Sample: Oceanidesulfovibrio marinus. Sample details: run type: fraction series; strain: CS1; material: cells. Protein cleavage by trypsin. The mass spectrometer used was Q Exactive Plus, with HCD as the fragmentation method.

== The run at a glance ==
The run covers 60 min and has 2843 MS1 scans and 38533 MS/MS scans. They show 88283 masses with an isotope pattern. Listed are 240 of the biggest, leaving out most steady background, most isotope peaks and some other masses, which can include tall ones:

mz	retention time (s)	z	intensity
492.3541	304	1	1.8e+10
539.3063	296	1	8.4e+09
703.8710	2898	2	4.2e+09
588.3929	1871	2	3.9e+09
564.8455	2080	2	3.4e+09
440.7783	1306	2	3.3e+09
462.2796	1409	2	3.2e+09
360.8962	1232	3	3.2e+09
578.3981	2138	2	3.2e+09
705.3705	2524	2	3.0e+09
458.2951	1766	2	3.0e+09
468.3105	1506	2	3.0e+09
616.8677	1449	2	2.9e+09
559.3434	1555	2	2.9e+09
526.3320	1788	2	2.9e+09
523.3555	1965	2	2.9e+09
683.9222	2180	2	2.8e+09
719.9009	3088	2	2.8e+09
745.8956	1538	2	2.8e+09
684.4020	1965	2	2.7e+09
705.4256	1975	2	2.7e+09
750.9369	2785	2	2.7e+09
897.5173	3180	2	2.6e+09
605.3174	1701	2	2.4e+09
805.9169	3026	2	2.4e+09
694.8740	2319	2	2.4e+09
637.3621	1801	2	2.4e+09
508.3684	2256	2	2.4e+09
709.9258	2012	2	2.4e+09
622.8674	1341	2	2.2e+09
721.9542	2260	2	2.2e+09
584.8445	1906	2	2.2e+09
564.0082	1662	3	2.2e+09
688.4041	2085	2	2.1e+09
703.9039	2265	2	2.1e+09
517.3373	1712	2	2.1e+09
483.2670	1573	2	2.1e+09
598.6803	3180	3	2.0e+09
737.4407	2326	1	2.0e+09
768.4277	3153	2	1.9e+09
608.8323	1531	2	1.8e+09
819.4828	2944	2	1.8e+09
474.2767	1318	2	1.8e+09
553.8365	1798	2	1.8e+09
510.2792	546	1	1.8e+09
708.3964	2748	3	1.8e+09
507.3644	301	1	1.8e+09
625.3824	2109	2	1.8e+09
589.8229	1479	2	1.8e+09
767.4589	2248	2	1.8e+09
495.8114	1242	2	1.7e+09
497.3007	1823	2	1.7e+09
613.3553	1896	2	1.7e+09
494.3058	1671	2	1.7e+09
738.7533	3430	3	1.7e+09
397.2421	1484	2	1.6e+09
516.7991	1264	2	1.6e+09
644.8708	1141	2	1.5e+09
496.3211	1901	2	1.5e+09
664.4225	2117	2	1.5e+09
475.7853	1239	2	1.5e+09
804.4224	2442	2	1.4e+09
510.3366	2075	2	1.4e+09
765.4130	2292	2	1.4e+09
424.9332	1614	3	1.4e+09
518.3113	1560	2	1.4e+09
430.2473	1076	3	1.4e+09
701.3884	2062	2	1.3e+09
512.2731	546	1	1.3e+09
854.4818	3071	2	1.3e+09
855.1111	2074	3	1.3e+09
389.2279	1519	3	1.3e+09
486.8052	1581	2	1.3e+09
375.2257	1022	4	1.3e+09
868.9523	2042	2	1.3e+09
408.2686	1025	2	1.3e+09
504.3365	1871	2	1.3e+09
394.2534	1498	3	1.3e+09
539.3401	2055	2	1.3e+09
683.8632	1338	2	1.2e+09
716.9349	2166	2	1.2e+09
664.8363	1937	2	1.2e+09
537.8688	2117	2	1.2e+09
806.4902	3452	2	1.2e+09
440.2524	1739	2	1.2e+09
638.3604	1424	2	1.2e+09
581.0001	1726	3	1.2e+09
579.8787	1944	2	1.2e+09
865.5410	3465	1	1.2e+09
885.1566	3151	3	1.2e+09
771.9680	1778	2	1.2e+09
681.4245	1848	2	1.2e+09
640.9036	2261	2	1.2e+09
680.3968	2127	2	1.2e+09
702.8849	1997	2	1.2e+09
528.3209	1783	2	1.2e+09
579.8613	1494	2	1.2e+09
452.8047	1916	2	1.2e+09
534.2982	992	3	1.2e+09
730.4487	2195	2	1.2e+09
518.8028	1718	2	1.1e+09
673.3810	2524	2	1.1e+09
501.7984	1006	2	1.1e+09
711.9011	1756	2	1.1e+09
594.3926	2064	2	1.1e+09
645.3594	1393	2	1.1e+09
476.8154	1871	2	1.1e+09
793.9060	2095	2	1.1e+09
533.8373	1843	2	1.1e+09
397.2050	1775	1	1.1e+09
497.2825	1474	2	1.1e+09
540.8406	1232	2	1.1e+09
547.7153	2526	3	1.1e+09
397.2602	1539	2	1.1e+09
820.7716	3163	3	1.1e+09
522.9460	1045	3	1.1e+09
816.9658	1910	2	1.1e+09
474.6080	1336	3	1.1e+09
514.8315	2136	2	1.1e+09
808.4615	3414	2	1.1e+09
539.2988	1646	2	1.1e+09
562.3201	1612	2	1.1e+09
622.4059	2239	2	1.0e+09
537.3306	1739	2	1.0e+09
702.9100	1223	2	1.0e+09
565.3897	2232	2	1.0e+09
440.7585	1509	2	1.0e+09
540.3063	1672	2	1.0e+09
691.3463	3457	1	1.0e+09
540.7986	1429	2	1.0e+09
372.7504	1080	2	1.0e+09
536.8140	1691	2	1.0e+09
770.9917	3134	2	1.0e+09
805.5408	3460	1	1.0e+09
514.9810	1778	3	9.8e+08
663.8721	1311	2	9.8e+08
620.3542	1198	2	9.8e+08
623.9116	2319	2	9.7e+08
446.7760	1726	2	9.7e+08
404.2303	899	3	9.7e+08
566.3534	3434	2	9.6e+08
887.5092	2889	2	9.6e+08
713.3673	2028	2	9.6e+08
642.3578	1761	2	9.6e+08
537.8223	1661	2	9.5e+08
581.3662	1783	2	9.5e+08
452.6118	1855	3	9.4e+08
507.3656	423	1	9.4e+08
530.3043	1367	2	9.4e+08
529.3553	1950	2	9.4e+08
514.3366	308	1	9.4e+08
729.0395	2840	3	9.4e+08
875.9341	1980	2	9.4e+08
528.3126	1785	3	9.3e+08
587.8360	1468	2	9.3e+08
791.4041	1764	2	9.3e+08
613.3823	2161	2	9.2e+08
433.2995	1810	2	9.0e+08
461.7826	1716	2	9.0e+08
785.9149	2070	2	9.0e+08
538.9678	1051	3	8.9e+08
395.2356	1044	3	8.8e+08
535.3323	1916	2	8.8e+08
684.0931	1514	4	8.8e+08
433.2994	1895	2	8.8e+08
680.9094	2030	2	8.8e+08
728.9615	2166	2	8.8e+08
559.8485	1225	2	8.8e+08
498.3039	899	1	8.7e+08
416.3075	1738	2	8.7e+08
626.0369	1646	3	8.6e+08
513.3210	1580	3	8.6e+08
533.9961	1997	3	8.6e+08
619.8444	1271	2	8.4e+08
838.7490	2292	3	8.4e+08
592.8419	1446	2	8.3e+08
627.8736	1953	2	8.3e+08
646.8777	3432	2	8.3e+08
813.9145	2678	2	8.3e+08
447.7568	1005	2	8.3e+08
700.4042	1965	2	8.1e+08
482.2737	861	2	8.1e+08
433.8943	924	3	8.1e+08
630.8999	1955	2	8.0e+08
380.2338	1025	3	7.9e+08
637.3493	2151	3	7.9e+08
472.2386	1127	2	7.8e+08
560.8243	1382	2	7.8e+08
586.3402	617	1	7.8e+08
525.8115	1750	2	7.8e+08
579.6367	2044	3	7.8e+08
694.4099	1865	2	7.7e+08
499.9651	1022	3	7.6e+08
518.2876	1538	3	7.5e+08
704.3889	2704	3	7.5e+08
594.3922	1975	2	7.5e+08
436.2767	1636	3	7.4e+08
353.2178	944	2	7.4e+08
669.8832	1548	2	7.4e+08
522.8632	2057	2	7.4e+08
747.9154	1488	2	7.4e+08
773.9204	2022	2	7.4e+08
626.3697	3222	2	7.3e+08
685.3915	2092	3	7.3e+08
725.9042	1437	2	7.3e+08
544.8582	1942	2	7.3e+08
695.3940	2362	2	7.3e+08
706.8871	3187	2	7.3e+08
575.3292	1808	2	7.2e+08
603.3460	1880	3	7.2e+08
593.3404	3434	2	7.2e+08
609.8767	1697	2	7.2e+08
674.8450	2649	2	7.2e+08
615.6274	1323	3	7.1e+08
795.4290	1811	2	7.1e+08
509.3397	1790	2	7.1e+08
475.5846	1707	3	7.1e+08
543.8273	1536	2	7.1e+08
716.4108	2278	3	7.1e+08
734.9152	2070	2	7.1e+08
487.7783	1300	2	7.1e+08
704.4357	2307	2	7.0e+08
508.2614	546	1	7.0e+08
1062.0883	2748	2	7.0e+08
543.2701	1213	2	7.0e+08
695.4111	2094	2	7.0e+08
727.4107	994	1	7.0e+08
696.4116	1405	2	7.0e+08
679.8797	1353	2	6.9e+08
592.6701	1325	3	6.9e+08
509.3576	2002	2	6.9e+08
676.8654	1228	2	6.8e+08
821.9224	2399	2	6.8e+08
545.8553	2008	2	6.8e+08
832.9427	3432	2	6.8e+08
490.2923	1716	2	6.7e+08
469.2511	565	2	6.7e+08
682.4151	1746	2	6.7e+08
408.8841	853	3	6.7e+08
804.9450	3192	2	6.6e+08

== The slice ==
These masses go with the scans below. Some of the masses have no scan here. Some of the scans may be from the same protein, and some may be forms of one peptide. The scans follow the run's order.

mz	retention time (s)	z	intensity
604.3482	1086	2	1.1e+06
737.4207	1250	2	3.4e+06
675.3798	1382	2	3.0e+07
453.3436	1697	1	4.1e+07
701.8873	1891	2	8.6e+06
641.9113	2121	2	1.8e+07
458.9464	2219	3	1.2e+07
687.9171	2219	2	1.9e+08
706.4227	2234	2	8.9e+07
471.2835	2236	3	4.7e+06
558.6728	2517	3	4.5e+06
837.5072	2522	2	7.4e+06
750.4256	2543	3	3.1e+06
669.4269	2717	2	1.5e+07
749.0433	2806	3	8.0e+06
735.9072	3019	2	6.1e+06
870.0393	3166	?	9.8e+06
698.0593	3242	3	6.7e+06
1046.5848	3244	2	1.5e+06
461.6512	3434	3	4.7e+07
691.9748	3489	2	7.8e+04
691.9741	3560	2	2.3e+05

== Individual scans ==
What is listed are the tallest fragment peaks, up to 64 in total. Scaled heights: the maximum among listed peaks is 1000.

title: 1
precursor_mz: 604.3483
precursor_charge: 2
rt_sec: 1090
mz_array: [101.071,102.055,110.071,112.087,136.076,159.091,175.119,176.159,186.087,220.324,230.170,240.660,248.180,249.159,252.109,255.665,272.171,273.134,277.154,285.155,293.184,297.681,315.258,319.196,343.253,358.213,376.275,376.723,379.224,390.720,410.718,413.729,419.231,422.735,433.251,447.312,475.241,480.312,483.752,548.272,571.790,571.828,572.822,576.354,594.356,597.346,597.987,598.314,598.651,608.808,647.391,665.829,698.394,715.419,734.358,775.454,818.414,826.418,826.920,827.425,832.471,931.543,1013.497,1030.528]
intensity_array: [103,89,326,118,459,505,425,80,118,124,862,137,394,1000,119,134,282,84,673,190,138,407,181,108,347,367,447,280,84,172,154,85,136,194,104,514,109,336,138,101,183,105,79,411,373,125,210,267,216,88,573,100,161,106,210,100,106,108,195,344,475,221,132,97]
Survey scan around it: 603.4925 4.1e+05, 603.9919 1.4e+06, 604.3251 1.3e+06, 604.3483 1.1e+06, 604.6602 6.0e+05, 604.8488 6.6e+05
Peptide candidates:
1. YIVGQAEAK[+229.1629] | 0.99
From: ATP-dependent protease ATPase subunit HslU (hslU, A0A6P1ZLK7)
Peak annotations:
376.275 y1
447.312 y2
576.354 y3
647.391 y4
775.454 y5
832.471 y6
931.543 y7
277.154 b2
379.224 y5-H2O²⁺
358.213 b3-H2O
249.159 a2
285.155 int(VGQ)
101.071 imm. Q
102.055 imm. E
136.076 imm. Y
230.170 tag ion

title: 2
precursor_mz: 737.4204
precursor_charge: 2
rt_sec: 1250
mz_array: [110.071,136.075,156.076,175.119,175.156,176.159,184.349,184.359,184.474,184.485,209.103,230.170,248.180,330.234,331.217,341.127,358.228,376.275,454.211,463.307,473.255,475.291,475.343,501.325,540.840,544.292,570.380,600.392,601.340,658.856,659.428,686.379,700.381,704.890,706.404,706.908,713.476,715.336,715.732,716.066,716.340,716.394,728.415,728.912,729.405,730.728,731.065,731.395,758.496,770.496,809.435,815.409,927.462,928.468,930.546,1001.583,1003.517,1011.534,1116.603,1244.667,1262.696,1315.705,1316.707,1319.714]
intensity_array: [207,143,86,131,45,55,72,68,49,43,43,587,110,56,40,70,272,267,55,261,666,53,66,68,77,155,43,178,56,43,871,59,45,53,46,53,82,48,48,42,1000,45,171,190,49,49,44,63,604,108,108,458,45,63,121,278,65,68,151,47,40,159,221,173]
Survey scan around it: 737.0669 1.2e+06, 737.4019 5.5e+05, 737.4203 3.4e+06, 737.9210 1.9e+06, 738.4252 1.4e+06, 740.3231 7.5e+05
Peptide candidates:
1. [+229.1629]-QDAGDVPVSK[+229.1629] | 0.99
From: DNA translocase FtsK (E8L03_03770, A0ABX6NES4)
Peak annotations:
376.275 y1
463.307 y2
659.428 y4
758.496 y5
930.546 y7
1001.583 y8
1116.603 y9
358.228 b1
473.255 b2
544.292 b3
716.340 b5
815.409 b6
1011.534 b8
330.234 a1
728.415 parent-H2O²⁺
728.912 parent-NH3²⁺
230.170 tag ion

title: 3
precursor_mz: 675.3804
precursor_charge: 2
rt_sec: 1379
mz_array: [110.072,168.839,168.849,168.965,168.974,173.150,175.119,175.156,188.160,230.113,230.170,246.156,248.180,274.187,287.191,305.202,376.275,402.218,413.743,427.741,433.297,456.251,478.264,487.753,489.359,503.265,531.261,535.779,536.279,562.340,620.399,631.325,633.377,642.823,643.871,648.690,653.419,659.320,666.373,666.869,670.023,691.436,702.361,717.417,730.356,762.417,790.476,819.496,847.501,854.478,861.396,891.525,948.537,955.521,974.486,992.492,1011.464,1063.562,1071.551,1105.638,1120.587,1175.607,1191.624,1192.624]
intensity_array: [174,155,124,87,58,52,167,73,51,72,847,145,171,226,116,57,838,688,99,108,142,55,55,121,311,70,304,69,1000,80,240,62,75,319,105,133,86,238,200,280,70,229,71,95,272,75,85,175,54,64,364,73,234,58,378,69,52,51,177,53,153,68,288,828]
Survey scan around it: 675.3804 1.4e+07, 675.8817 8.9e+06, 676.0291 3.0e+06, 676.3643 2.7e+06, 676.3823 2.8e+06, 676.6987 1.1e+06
Peptide candidates:
1. [+229.1629]-GDEQAMIK[+229.1629] | 0.99
From: Glycine betaine ABC transporter substrate-binding protein (E8L03_18635, A0ABX6NLA8)
Peak annotations:
376.275 y1
489.359 y2
620.399 y3
691.436 y4
819.496 y5
948.537 y6
1063.562 y7
287.191 b1
402.218 b2
531.261 b3
659.320 b4
730.356 b5
861.396 b6
974.486 b7
503.265 a3
631.325 a4
702.361 a5
666.373 parent-H2O²⁺
666.869 parent-NH3²⁺
230.170 tag ion
Probably co-isolated: [+229.1629]-M[+15.9949]LLNHTPPDEAEGK[+229.1629] (3+, m/z 676.03): y2 433.297, y3 562.340, y4 633.377, b4 717.417, y5 762.417, b5 854.478, b6 955.521, y8 1071.551

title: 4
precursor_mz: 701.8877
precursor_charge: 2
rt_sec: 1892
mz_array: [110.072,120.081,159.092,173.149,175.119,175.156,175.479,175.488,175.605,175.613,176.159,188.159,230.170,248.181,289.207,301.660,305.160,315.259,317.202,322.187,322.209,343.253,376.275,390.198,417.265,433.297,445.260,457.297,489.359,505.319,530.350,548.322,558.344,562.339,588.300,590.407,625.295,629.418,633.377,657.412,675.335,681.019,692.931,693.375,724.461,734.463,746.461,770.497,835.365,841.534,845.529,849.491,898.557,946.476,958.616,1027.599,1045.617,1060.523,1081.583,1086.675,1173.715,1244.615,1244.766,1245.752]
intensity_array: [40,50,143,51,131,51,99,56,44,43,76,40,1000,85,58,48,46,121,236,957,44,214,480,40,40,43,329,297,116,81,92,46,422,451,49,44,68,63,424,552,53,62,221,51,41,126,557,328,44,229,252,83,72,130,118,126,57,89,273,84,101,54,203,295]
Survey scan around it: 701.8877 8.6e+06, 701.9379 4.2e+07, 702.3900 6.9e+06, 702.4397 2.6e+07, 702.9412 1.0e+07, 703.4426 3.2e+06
Peptide candidates:
1. [+229.1629]-LNPGLNQDFR | 0.99
From: Uncharacterized protein (E8L03_02610, A0ABX6NCH7)
Peak annotations:
175.119 y1
322.187 y2
946.476 y8
1060.523 y9
343.253 b1
457.297 b2
724.461 b5
1081.583 b8
305.160 y2-NH3
315.259 a1
693.375 parent-NH3²⁺
625.295 int(PGLNQD)
120.081 imm. F
230.170 tag ion
Probably co-isolated: [+229.1629]-SQLVLAGEK[+229.1629] (2+, m/z 701.94): y1 376.275, b2 445.260, y2 505.319, b3 558.344, y3 562.339, y4 633.377, b4 657.412, y5 746.461, b5 770.497, b6 841.534, y6 845.529, b7 898.557, y7 958.616, b8 1027.599, y8 1086.675

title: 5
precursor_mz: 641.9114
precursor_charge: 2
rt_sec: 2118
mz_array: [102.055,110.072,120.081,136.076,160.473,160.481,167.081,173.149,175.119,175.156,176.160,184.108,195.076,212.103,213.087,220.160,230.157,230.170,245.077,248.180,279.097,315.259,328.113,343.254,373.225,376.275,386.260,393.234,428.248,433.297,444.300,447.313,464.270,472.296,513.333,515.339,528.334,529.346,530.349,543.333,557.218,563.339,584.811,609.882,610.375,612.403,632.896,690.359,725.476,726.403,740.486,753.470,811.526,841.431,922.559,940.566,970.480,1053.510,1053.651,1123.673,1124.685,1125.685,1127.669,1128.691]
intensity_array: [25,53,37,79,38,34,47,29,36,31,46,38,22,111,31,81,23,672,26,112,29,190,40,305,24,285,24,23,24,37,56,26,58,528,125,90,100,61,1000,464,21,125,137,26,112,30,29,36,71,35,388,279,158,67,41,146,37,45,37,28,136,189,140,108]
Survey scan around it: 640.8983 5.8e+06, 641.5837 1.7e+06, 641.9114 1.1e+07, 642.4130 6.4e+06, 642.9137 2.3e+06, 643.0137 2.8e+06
Peptide candidates:
1. [+229.1629]-IEAPIPGK[+229.1629] | 0.99
From: DNA translocase FtsK (E8L03_03770, A0ABX6NES4)
Peak annotations:
376.275 y1
433.297 y2
530.349 y3
740.486 y5
811.526 y6
940.566 y7
343.254 b1
472.296 b2
543.333 b3
753.470 b5
922.559 y7-H2O
315.259 a1
444.300 a2
515.339 a3
725.476 a5
102.055 imm. E
230.170 tag ion
Probably co-isolated: [+229.1629]-YAVYDETIPNPTDENVHK[+229.1629] (4+, m/z 641.58): b2 464.270, y2 513.333, b3 563.339, y3 612.403, b4 726.403, b5 841.431

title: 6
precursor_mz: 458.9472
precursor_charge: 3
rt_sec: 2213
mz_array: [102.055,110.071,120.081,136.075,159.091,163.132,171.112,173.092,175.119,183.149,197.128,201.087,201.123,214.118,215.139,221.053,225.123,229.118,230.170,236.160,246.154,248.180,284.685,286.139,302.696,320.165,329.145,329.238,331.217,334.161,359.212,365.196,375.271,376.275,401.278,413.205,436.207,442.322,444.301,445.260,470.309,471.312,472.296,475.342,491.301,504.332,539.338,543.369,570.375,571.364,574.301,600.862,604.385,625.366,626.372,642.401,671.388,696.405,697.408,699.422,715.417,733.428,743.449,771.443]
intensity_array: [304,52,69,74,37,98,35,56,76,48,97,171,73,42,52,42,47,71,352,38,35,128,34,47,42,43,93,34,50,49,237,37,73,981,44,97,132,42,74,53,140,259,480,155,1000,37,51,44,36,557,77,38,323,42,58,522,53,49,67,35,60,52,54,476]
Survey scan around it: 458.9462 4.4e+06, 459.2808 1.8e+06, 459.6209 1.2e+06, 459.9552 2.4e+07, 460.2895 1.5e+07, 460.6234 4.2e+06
Peptide candidates:
1. [+229.1629]-EIVAELDK[+229.1629] | 0.99
From: ATP-dependent protease ATPase subunit HslU (hslU, A0A6P1ZLK7)
Peak annotations:
376.275 y1
491.301 y2
246.154 y2²⁺
604.385 y3
302.696 y3²⁺
733.428 y4
359.212 b1
472.296 b2
571.364 b3
642.401 b4
771.443 b5
715.417 y4-H2O
331.217 a1
444.301 a2
543.369 a3
743.449 a5
171.112 int(VA)
173.092 int(AE-CO)
201.087 int(AE)
201.123 int(LD-CO)
229.118 int(LD)
102.055 imm. E
230.170 tag ion

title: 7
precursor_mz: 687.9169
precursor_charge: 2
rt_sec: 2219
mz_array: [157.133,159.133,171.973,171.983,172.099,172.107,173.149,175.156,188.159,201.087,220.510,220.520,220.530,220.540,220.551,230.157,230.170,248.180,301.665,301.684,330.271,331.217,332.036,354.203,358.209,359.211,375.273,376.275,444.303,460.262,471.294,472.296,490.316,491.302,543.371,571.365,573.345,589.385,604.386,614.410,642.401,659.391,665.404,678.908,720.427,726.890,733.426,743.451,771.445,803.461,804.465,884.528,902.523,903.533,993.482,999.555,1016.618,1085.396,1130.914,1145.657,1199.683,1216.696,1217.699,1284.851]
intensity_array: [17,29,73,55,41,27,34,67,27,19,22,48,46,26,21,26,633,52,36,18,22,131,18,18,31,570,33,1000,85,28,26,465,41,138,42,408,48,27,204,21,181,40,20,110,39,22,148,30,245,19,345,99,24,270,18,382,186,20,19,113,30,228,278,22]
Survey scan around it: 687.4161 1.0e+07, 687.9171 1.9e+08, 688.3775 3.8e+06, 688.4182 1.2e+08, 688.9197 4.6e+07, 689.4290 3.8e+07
The same neutral mass as scan 6, in a different charge state and at about the same time. The peaks in common include scan 6's b2, b3, b4, b5, y1, y2, y3 and y4.
Peptide candidates:
1. [+229.1629]-EIVAELDK[+229.1629] | 0.99
From: ATP-dependent protease ATPase subunit HslU (hslU, A0A6P1ZLK7)
Peak annotations:
376.275 y1
491.302 y2
604.386 y3
733.426 y4
804.465 y5
903.533 y6
1016.618 y7
359.211 b1
472.296 b2
571.365 b3
642.401 b4
771.445 b5
884.528 b6
999.555 b7
358.209 y4-H2O²⁺
331.217 a1
444.303 a2
543.371 a3
614.410 a4
743.451 a5
678.908 parent-H2O²⁺
201.087 int(AE)
230.170 tag ion

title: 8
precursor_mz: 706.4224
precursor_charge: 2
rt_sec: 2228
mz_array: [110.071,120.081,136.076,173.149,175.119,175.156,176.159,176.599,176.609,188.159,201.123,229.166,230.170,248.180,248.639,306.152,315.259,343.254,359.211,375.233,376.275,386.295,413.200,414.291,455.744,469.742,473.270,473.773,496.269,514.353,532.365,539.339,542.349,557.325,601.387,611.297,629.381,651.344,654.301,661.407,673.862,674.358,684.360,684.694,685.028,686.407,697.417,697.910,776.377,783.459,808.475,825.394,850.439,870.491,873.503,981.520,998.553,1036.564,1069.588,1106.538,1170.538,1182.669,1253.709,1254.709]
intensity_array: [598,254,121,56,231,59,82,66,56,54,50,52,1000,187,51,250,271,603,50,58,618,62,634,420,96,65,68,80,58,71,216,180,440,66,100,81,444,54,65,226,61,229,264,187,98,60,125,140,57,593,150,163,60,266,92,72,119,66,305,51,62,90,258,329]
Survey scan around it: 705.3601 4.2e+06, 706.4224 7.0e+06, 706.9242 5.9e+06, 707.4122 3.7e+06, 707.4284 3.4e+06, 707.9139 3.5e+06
Peptide candidates:
1. [+229.1629]-LAQSPFYK[+229.1629] | 0.99
From: ATP-dependent protease ATPase subunit HslU (hslU, A0A6P1ZLK7)
Peak annotations:
376.275 y1
539.339 y2
686.407 y3
783.459 y4
870.491 y5
998.553 y6
1069.588 y7
343.254 b1
414.291 b2
542.349 b3
629.381 b4
873.503 b6
1036.564 b7
981.520 y6-NH3
315.259 a1
386.295 a2
514.353 a3
601.387 a4
697.417 parent-H2O²⁺
697.910 parent-NH3²⁺
120.081 imm. F
136.076 imm. Y
230.170 tag ion

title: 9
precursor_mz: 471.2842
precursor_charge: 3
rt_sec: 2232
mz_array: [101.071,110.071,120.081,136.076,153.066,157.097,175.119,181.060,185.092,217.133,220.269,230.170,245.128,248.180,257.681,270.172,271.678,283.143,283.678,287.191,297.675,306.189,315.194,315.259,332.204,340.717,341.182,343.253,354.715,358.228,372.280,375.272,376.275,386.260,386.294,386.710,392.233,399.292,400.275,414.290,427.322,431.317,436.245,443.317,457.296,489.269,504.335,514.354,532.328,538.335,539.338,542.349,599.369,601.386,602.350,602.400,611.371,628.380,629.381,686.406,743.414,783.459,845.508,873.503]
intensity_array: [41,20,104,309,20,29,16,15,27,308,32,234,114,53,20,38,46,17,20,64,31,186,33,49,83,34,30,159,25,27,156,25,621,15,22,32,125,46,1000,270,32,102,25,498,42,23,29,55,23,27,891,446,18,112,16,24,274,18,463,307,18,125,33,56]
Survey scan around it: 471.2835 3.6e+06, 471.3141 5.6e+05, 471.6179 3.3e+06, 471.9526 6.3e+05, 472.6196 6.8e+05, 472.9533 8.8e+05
Same neutral mass as scan 8, at another charge and at about the same time. The peaks in common include scan 8's b2, b3, b4, b6, y1, y2, y3 and y4.
Peptide candidates:
1. [+229.1629]-LAQSPFYK[+229.1629] | 0.99
From: ATP-dependent protease ATPase subunit HslU (hslU, A0A6P1ZLK7)
Peak annotations:
376.275 y1
539.338 y2
270.172 y2²⁺
686.406 y3
783.459 y4
392.233 y4²⁺
343.253 b1
414.290 b2
542.349 b3
629.381 b4
873.503 b6
611.371 b4-H2O
315.259 a1
386.294 a2
514.354 a3
601.386 a4
845.508 a6
157.097 int(SP-CO)
185.092 int(SP)
217.133 int(PF-CO)
245.128 int(PF)
101.071 imm. Q
120.081 imm. F
136.076 imm. Y
230.170 tag ion

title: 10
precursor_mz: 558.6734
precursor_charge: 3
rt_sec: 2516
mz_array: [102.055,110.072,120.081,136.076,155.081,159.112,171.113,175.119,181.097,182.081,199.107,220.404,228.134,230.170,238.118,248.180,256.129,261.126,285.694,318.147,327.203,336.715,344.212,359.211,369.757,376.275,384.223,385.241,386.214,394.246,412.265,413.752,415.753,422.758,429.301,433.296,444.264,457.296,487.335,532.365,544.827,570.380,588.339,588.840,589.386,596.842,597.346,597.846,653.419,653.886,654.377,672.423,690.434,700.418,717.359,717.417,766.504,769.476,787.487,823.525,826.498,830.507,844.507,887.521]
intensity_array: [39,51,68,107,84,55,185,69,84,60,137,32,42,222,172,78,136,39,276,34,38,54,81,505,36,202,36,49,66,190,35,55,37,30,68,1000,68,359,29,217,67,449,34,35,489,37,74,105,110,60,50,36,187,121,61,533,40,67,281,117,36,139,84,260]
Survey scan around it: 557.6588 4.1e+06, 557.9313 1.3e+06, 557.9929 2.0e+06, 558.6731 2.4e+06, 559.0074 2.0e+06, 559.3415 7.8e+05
Peptide candidates:
1. [+229.1629]-NIIM[+15.9949]IGPTGVGK[+229.1629] | 0.99
From: ATP-dependent protease ATPase subunit HslU (hslU, A0A6P1ZLK7)
Peak annotations:
376.275 y1
433.296 y2
532.365 y3
589.386 y4
690.434 y5
787.487 y6
394.246 y6²⁺
844.507 y7
422.758 y7²⁺
344.212 b1
457.296 b2
570.380 b3
717.417 b4
830.507 b5
887.521 b6
672.423 y5-H2O
336.715 y5-H2O²⁺
769.476 y6-H2O
385.241 y6-H2O²⁺
826.498 y7-H2O
413.752 y7-H2O²⁺
653.419 b4-CH4SO
766.504 b5-CH4SO
823.525 b6-CH4SO
429.301 a2
155.081 int(GP)
171.113 int(IG)
181.097 int(PT-H2O)
199.107 int(PT)
238.118 int(GPT-H2O)
256.129 int(GPT)
261.126 int(IM[+15.9949])
318.147 int(M[+15.9949]IG)
230.170 tag ion

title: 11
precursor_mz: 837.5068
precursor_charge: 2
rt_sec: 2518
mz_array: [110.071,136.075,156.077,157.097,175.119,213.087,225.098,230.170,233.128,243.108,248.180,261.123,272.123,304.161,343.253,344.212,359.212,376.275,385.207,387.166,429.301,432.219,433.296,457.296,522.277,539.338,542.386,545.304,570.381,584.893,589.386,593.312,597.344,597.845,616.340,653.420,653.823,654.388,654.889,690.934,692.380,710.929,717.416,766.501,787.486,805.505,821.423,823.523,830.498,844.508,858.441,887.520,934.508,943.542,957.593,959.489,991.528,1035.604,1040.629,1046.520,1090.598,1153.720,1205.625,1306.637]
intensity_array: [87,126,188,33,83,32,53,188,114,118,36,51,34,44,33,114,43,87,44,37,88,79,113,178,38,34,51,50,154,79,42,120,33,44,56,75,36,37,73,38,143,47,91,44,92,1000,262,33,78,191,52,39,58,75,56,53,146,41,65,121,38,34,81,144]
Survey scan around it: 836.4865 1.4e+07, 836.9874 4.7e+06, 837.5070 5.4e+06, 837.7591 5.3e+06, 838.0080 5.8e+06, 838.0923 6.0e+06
The same neutral mass as scan 10, at another charge and at about the same time. Shared peaks include that scan's b4, b5, b6, y1, y2, y4, y6 and y7.
Peptide candidates:
1. [+229.1629]-NIIM[+15.9949]IGPTGVGK[+229.1629] | 0.99
From: ATP-dependent protease ATPase subunit HslU (hslU, A0A6P1ZLK7)
Peak annotations:
376.275 y1
433.296 y2
589.386 y4
787.486 y6
844.508 y7
957.593 y8
344.212 b1
457.296 b2
570.381 b3
717.416 b4
830.498 b5
887.520 b6
1040.629 y9-CH4SO
1153.720 y10-CH4SO
653.420 b4-CH4SO
766.501 b5-CH4SO
823.523 b6-CH4SO
429.301 a2
542.386 a3
805.505 parent-CH4SO²⁺
230.170 tag ion
Probably co-isolated: [+229.1629]-EYAVELGVDPYSTNQALQER (3+, m/z 837.76): y1 175.119, y2 304.161, y3 432.219, b2 522.277, y4 545.304, b3 593.312, y5 616.340, b4 692.380, b5 821.423, y7 858.441, b6 934.508, y8 959.489, b7 991.528, y9 1046.520, b8 1090.598, b9 1205.625, y11 1306.637

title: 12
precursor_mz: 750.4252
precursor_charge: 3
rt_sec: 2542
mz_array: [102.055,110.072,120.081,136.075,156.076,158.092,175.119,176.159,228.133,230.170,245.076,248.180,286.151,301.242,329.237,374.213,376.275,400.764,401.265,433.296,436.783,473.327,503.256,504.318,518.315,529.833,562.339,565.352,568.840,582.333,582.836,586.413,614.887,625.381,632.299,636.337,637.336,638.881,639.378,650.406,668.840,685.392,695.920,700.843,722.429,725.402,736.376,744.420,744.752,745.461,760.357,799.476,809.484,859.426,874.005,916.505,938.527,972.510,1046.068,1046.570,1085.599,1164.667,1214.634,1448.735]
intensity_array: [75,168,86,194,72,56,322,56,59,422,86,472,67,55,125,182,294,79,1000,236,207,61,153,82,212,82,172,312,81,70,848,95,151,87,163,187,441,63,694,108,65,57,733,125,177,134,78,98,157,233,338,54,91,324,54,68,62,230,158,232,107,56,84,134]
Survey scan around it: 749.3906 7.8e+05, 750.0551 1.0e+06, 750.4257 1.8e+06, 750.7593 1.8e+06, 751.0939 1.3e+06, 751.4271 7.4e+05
Peptide candidates:
1. [+229.1629]-VK[+229.1629]DAYEILVQEEAQR | 0.99
From: ATP-dependent protease ATPase subunit HslU (hslU, A0A6P1ZLK7)
Peak annotations:
175.119 y1
374.213 y3
503.256 y4
632.299 y5
760.357 y6
859.426 y7
972.510 y8
1085.599 y9
1214.634 y10
1448.735 y12
329.237 b1
401.265 b3²⁺
436.783 b4²⁺
518.315 b5²⁺
1164.667 b6
582.836 b6²⁺
639.378 b7²⁺
695.920 b8²⁺
745.461 b9²⁺
809.484 b10²⁺
874.005 b11²⁺
938.527 b12²⁺
158.092 y1-NH3
286.151 y2-NH3
301.242 a1
744.420 parent-H2O³⁺
744.752 parent-NH3³⁺
228.133 int(VQ)
102.055 imm. E
136.075 imm. Y
230.170 tag ion

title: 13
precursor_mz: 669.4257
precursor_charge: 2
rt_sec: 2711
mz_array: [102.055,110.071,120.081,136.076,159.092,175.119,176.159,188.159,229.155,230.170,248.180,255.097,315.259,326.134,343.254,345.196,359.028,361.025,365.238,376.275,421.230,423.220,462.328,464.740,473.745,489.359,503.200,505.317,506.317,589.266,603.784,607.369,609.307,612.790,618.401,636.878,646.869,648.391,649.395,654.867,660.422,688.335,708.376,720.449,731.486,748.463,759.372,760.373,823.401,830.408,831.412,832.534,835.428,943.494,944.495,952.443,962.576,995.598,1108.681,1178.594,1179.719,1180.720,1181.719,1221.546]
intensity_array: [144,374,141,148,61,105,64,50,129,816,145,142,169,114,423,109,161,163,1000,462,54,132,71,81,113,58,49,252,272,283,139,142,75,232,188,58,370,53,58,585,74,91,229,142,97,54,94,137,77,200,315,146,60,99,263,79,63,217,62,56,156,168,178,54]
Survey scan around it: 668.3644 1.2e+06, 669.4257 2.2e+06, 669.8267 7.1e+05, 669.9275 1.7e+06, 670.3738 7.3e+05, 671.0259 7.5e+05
Peptide candidates:
1. [+229.1629]-LYTIIEK[+229.1629] | 0.99
From: ATP-dependent protease ATPase subunit HslU (hslU, A0A6P1ZLK7)
Peak annotations:
376.275 y1
505.317 y2
618.401 y3
731.486 y4
832.534 y5
995.598 y6
343.254 b1
506.317 b2
607.369 b3
720.449 b4
962.576 b6
315.259 a1
660.422 parent-H2O²⁺
102.055 imm. E
136.076 imm. Y
230.170 tag ion

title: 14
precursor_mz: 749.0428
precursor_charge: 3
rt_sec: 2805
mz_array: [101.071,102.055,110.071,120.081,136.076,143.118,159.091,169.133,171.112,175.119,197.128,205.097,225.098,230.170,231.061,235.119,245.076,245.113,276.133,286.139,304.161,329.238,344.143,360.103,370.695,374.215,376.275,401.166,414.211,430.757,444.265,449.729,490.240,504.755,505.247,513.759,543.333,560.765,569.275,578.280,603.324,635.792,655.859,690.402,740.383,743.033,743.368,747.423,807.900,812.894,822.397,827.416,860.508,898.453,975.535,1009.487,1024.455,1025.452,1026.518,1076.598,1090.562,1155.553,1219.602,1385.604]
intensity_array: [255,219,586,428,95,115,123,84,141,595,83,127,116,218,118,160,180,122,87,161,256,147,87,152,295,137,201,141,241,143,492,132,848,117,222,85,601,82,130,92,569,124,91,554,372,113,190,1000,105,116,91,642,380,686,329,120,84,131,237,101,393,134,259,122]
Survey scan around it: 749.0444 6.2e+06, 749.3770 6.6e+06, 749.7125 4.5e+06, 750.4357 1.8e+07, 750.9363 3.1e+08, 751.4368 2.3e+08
Peptide candidates:
1. [+229.1629]-VDVFGLDDEQASHIWER | 0.99
From: Uncharacterized protein (E8L03_02610, A0ABX6NCH7)
Peak annotations:
175.119 y1
304.161 y2
490.240 y3
603.324 y4
740.383 y5
370.695 y5²⁺
827.416 y6
414.211 y6²⁺
898.453 y7
449.729 y7²⁺
1026.518 y8
513.759 y8²⁺
1155.553 y9
578.280 y9²⁺
635.792 y10²⁺
1385.604 y11
329.238 b1
444.265 b2
543.333 b3
690.402 b4
747.423 b5
860.508 b6
975.535 b7
1090.562 b8
1219.602 b9
1009.487 y8-NH3
504.755 y8-H2O²⁺
505.247 y8-NH3²⁺
569.275 y9-H2O²⁺
812.894 b13-H2O²⁺
743.033 parent-H2O³⁺
743.368 parent-NH3³⁺
143.118 int(GL-CO)
171.112 int(GL)
205.097 int(FG)
225.098 int(SH)
231.061 int(DD)
245.076 int(DE)
286.139 int(GLD)
344.143 int(LDD)
360.103 int(DDE)
401.166 int(GLDD)
101.071 imm. Q
102.055 imm. E
110.071 imm. H
120.081 imm. F
159.091 imm. W
230.170 tag ion

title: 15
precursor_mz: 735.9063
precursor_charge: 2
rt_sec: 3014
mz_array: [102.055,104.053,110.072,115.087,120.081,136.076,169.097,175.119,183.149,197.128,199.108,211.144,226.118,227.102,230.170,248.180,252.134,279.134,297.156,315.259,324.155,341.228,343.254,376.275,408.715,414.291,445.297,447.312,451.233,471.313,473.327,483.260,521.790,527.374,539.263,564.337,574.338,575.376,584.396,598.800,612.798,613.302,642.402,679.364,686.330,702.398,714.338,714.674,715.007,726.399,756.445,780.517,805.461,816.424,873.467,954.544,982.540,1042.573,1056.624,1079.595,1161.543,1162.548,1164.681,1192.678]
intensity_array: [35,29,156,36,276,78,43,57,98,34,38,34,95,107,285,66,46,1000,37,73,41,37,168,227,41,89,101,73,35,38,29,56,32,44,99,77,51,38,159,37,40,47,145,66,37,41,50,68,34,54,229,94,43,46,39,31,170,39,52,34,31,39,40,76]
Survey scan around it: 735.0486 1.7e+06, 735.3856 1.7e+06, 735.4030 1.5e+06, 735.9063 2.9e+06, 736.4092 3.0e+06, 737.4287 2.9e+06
Peptide candidates:
1. [+229.1629]-IALDNPEPIPY | 0.99
From: DNA translocase FtsK (E8L03_03770, A0ABX6NES4)
Peak annotations:
279.134 y2
343.254 b1
414.291 b2
527.374 b3
642.402 b4
756.445 b5
982.540 b7
1079.595 b8
1192.678 b9
315.259 a1
954.544 a7
1164.681 a9
324.155 int(PEP)
102.055 imm. E
136.076 imm. Y
230.170 tag ion

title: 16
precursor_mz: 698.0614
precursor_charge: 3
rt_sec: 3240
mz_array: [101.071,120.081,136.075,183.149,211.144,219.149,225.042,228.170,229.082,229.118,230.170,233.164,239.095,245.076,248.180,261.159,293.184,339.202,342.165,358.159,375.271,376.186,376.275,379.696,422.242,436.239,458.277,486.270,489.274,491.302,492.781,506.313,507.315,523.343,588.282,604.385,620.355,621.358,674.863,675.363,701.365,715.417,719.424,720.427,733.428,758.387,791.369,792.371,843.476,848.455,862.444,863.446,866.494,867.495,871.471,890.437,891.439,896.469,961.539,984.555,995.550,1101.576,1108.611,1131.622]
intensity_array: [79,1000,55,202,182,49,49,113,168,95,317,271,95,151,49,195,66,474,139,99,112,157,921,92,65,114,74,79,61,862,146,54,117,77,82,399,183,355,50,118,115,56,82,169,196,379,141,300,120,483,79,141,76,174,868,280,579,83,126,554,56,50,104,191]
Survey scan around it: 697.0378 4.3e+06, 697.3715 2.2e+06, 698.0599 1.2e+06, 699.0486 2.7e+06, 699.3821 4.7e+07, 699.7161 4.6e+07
Peptide candidates:
1. [+229.1629]-VEQDGIIFIDEIDK[+229.1629] | 0.99
From: ATP-dependent protease ATPase subunit HslU (hslU, A0A6P1ZLK7)
Peak annotations:
376.275 y1
491.302 y2
604.385 y3
733.428 y4
848.455 y5
961.539 y6
1108.611 y7
458.277 b2
701.365 b4
758.387 b5
871.471 b6
984.555 b7
1131.622 b8
715.417 y4-H2O
843.476 a6
229.118 int(ID)
233.164 int(IF-CO)
245.076 int(DE)
261.159 int(IF)
358.159 int(IDE)
376.186 int(FID)
101.071 imm. Q
120.081 imm. F
230.170 tag ion

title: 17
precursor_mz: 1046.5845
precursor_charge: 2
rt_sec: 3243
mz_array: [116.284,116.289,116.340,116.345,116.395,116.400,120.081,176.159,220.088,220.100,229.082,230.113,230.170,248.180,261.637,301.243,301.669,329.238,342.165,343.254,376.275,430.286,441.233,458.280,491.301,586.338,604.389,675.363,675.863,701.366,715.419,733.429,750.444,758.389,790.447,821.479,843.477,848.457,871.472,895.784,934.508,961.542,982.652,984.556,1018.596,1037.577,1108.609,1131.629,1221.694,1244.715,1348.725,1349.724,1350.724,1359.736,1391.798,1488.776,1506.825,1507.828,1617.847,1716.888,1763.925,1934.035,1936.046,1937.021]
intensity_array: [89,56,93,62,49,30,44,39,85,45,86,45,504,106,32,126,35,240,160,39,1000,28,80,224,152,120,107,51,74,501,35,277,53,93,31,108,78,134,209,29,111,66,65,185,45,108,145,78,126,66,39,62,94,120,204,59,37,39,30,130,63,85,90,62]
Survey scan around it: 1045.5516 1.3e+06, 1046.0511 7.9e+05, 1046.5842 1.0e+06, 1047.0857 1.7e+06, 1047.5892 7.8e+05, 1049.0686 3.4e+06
The same neutral mass as scan 16, in a different charge state and at about the same time. The peaks in common include that scan's b8, y1, y2, y3, y4, y5, y6 and y7.
Peptide candidates:
1. [+229.1629]-VEQDGIIFIDEIDK[+229.1629] | 0.99
From: ATP-dependent protease ATPase subunit HslU (hslU, A0A6P1ZLK7)
Peak annotations:
376.275 y1
491.301 y2
604.389 y3
733.429 y4
848.457 y5
961.542 y6
1108.609 y7
1221.694 y8
1391.798 y10
1506.825 y11
1763.925 y13
329.238 b1
458.280 b2
586.338 b3
701.366 b4
758.389 b5
871.472 b6
984.556 b7
1131.629 b8
1244.715 b9
1359.736 b10
1488.776 b11
1716.888 b13
715.419 y4-H2O
1617.847 y12-NH3
301.243 a1
430.286 a2
843.477 a6
1037.577 parent-H2O²⁺
120.081 imm. F
230.170 tag ion
1507.828 y11 M+1

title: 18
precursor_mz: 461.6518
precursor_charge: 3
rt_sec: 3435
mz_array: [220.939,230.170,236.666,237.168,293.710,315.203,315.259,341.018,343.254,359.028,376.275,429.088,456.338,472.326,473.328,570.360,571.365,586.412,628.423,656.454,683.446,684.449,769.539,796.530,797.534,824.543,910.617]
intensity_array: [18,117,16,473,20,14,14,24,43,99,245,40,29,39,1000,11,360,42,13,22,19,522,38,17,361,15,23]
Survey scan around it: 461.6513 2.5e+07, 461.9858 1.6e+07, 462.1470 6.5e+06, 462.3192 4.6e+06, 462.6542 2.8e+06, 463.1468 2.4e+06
Peptide candidates:
1. [+229.1629]-LLDLLLPK[+229.1629] | 0.99
From: ATP-dependent protease ATPase subunit HslU (hslU, A0A6P1ZLK7)
Peak annotations:
376.275 y1
473.328 y2
237.168 y2²⁺
586.412 y3
293.710 y3²⁺
343.254 b1
456.338 b2
571.365 b3
684.449 b4
797.534 b5
910.617 b6
315.259 a1
656.454 a4
769.539 a5
230.170 tag ion

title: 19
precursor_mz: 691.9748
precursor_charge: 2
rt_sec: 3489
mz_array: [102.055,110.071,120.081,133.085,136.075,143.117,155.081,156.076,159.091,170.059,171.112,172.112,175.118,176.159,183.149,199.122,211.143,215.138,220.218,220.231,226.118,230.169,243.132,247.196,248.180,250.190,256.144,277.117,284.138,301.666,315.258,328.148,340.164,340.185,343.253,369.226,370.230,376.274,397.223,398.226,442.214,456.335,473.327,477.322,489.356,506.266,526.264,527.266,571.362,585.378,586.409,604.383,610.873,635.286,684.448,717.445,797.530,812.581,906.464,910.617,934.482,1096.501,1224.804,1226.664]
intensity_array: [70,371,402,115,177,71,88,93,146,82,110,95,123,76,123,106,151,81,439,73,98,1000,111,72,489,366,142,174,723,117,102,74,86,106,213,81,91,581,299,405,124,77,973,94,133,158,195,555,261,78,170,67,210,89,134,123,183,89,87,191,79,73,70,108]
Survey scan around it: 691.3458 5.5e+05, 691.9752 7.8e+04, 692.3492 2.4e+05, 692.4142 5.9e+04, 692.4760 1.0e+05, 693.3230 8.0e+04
The same neutral mass as scan 18, in a different charge state. Shared peaks include that scan's b2, b3, b4, b5, b6, y1, y2 and y3.
Peptide candidates:
1. [+229.1629]-LLDLLLPK[+229.1629] | 0.99
From: ATP-dependent protease ATPase subunit HslU (hslU, A0A6P1ZLK7)
Peak annotations:
376.274 y1
473.327 y2
586.409 y3
812.581 y5
343.253 b1
456.335 b2
571.362 b3
684.448 b4
797.530 b5
910.617 b6
315.258 a1
230.169 tag ion

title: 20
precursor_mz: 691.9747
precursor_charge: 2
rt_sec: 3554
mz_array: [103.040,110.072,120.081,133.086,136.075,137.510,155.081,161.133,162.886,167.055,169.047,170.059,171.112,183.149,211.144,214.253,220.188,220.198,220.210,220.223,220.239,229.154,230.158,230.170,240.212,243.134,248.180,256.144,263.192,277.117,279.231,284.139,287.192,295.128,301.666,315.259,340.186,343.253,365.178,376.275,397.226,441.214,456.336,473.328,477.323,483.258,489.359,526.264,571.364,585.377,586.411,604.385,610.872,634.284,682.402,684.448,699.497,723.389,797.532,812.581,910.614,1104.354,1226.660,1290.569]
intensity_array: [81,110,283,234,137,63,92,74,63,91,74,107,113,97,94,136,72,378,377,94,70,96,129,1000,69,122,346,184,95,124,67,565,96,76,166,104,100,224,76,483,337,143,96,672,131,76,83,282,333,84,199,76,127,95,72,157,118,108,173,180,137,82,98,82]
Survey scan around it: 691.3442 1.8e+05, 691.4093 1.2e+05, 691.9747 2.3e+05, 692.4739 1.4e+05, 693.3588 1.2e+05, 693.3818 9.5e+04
The same precursor as scan 19. Shared peaks include scan 19's b3, b4, b5, b6, y1, y2, y3 and y5.
Peptide candidates:
1. [+229.1629]-LLDLLLPK[+229.1629] | 0.99
From: ATP-dependent protease ATPase subunit HslU (hslU, A0A6P1ZLK7)
Peak annotations:
376.275 y1
473.328 y2
586.411 y3
699.497 y4
812.581 y5
343.253 b1
456.336 b2
571.364 b3
684.448 b4
797.532 b5
910.614 b6
315.259 a1
230.170 tag ion

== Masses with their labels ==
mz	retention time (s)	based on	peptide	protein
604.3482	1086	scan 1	YIVGQAEAK[+229.1629]	hslU
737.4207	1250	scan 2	[+229.1629]-QDAGDVPVSK[+229.1629]	DNA translocase FtsK (A0ABX6NES4)
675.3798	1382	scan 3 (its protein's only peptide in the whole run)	[+229.1629]-GDEQAMIK[+229.1629]	Glycine betaine ABC transporter substrate-binding protein (A0ABX6NLA8) (rests on one peptide)
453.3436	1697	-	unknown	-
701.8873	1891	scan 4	[+229.1629]-LNPGLNQDFR	Uncharacterized protein (A0ABX6NCH7)
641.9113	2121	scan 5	[+229.1629]-IEAPIPGK[+229.1629]	DNA translocase FtsK (A0ABX6NES4)
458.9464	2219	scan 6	[+229.1629]-EIVAELDK[+229.1629]	hslU
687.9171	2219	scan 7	[+229.1629]-EIVAELDK[+229.1629]	hslU
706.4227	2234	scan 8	[+229.1629]-LAQSPFYK[+229.1629]	hslU
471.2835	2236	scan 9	[+229.1629]-LAQSPFYK[+229.1629]	hslU
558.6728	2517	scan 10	[+229.1629]-NIIM[+15.9949]IGPTGVGK[+229.1629]	hslU
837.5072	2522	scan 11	[+229.1629]-NIIM[+15.9949]IGPTGVGK[+229.1629]	hslU
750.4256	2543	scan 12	[+229.1629]-VK[+229.1629]DAYEILVQEEAQR	hslU
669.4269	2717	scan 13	[+229.1629]-LYTIIEK[+229.1629]	hslU
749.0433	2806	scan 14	[+229.1629]-VDVFGLDDEQASHIWER	Uncharacterized protein (A0ABX6NCH7)
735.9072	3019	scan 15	[+229.1629]-IALDNPEPIPY	DNA translocase FtsK (A0ABX6NES4)
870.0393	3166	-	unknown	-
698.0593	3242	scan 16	[+229.1629]-VEQDGIIFIDEIDK[+229.1629]	hslU
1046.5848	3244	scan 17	[+229.1629]-VEQDGIIFIDEIDK[+229.1629]	hslU
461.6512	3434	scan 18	[+229.1629]-LLDLLLPK[+229.1629]	hslU
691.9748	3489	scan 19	[+229.1629]-LLDLLLPK[+229.1629]	hslU
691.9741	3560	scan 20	[+229.1629]-LLDLLLPK[+229.1629]	hslU

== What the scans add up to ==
- Scans 1, 6, 7, 8, 9, 10, 11, 12, 13, 16, 17, 18, 19 and 20: 8 peptides of ATP-dependent protease ATPase subunit HslU (hslU, A0A6P1ZLK7). These scans cover residues 10-26, 54-65, 75-82, 133-140, 253-267, 282-295 and 431-437 of its 479 residues.
- Scans 2, 5 and 15: 3 peptides of DNA translocase FtsK (E8L03_03770, A0ABX6NES4). These scans cover residues 361-370, 493-500 and 660-670 of its 885 residues.
- Scans 4 and 14: 2 peptides of Uncharacterized protein (E8L03_02610, A0ABX6NCH7). These scans cover residues 29-38 and 56-72 of its 146 residues.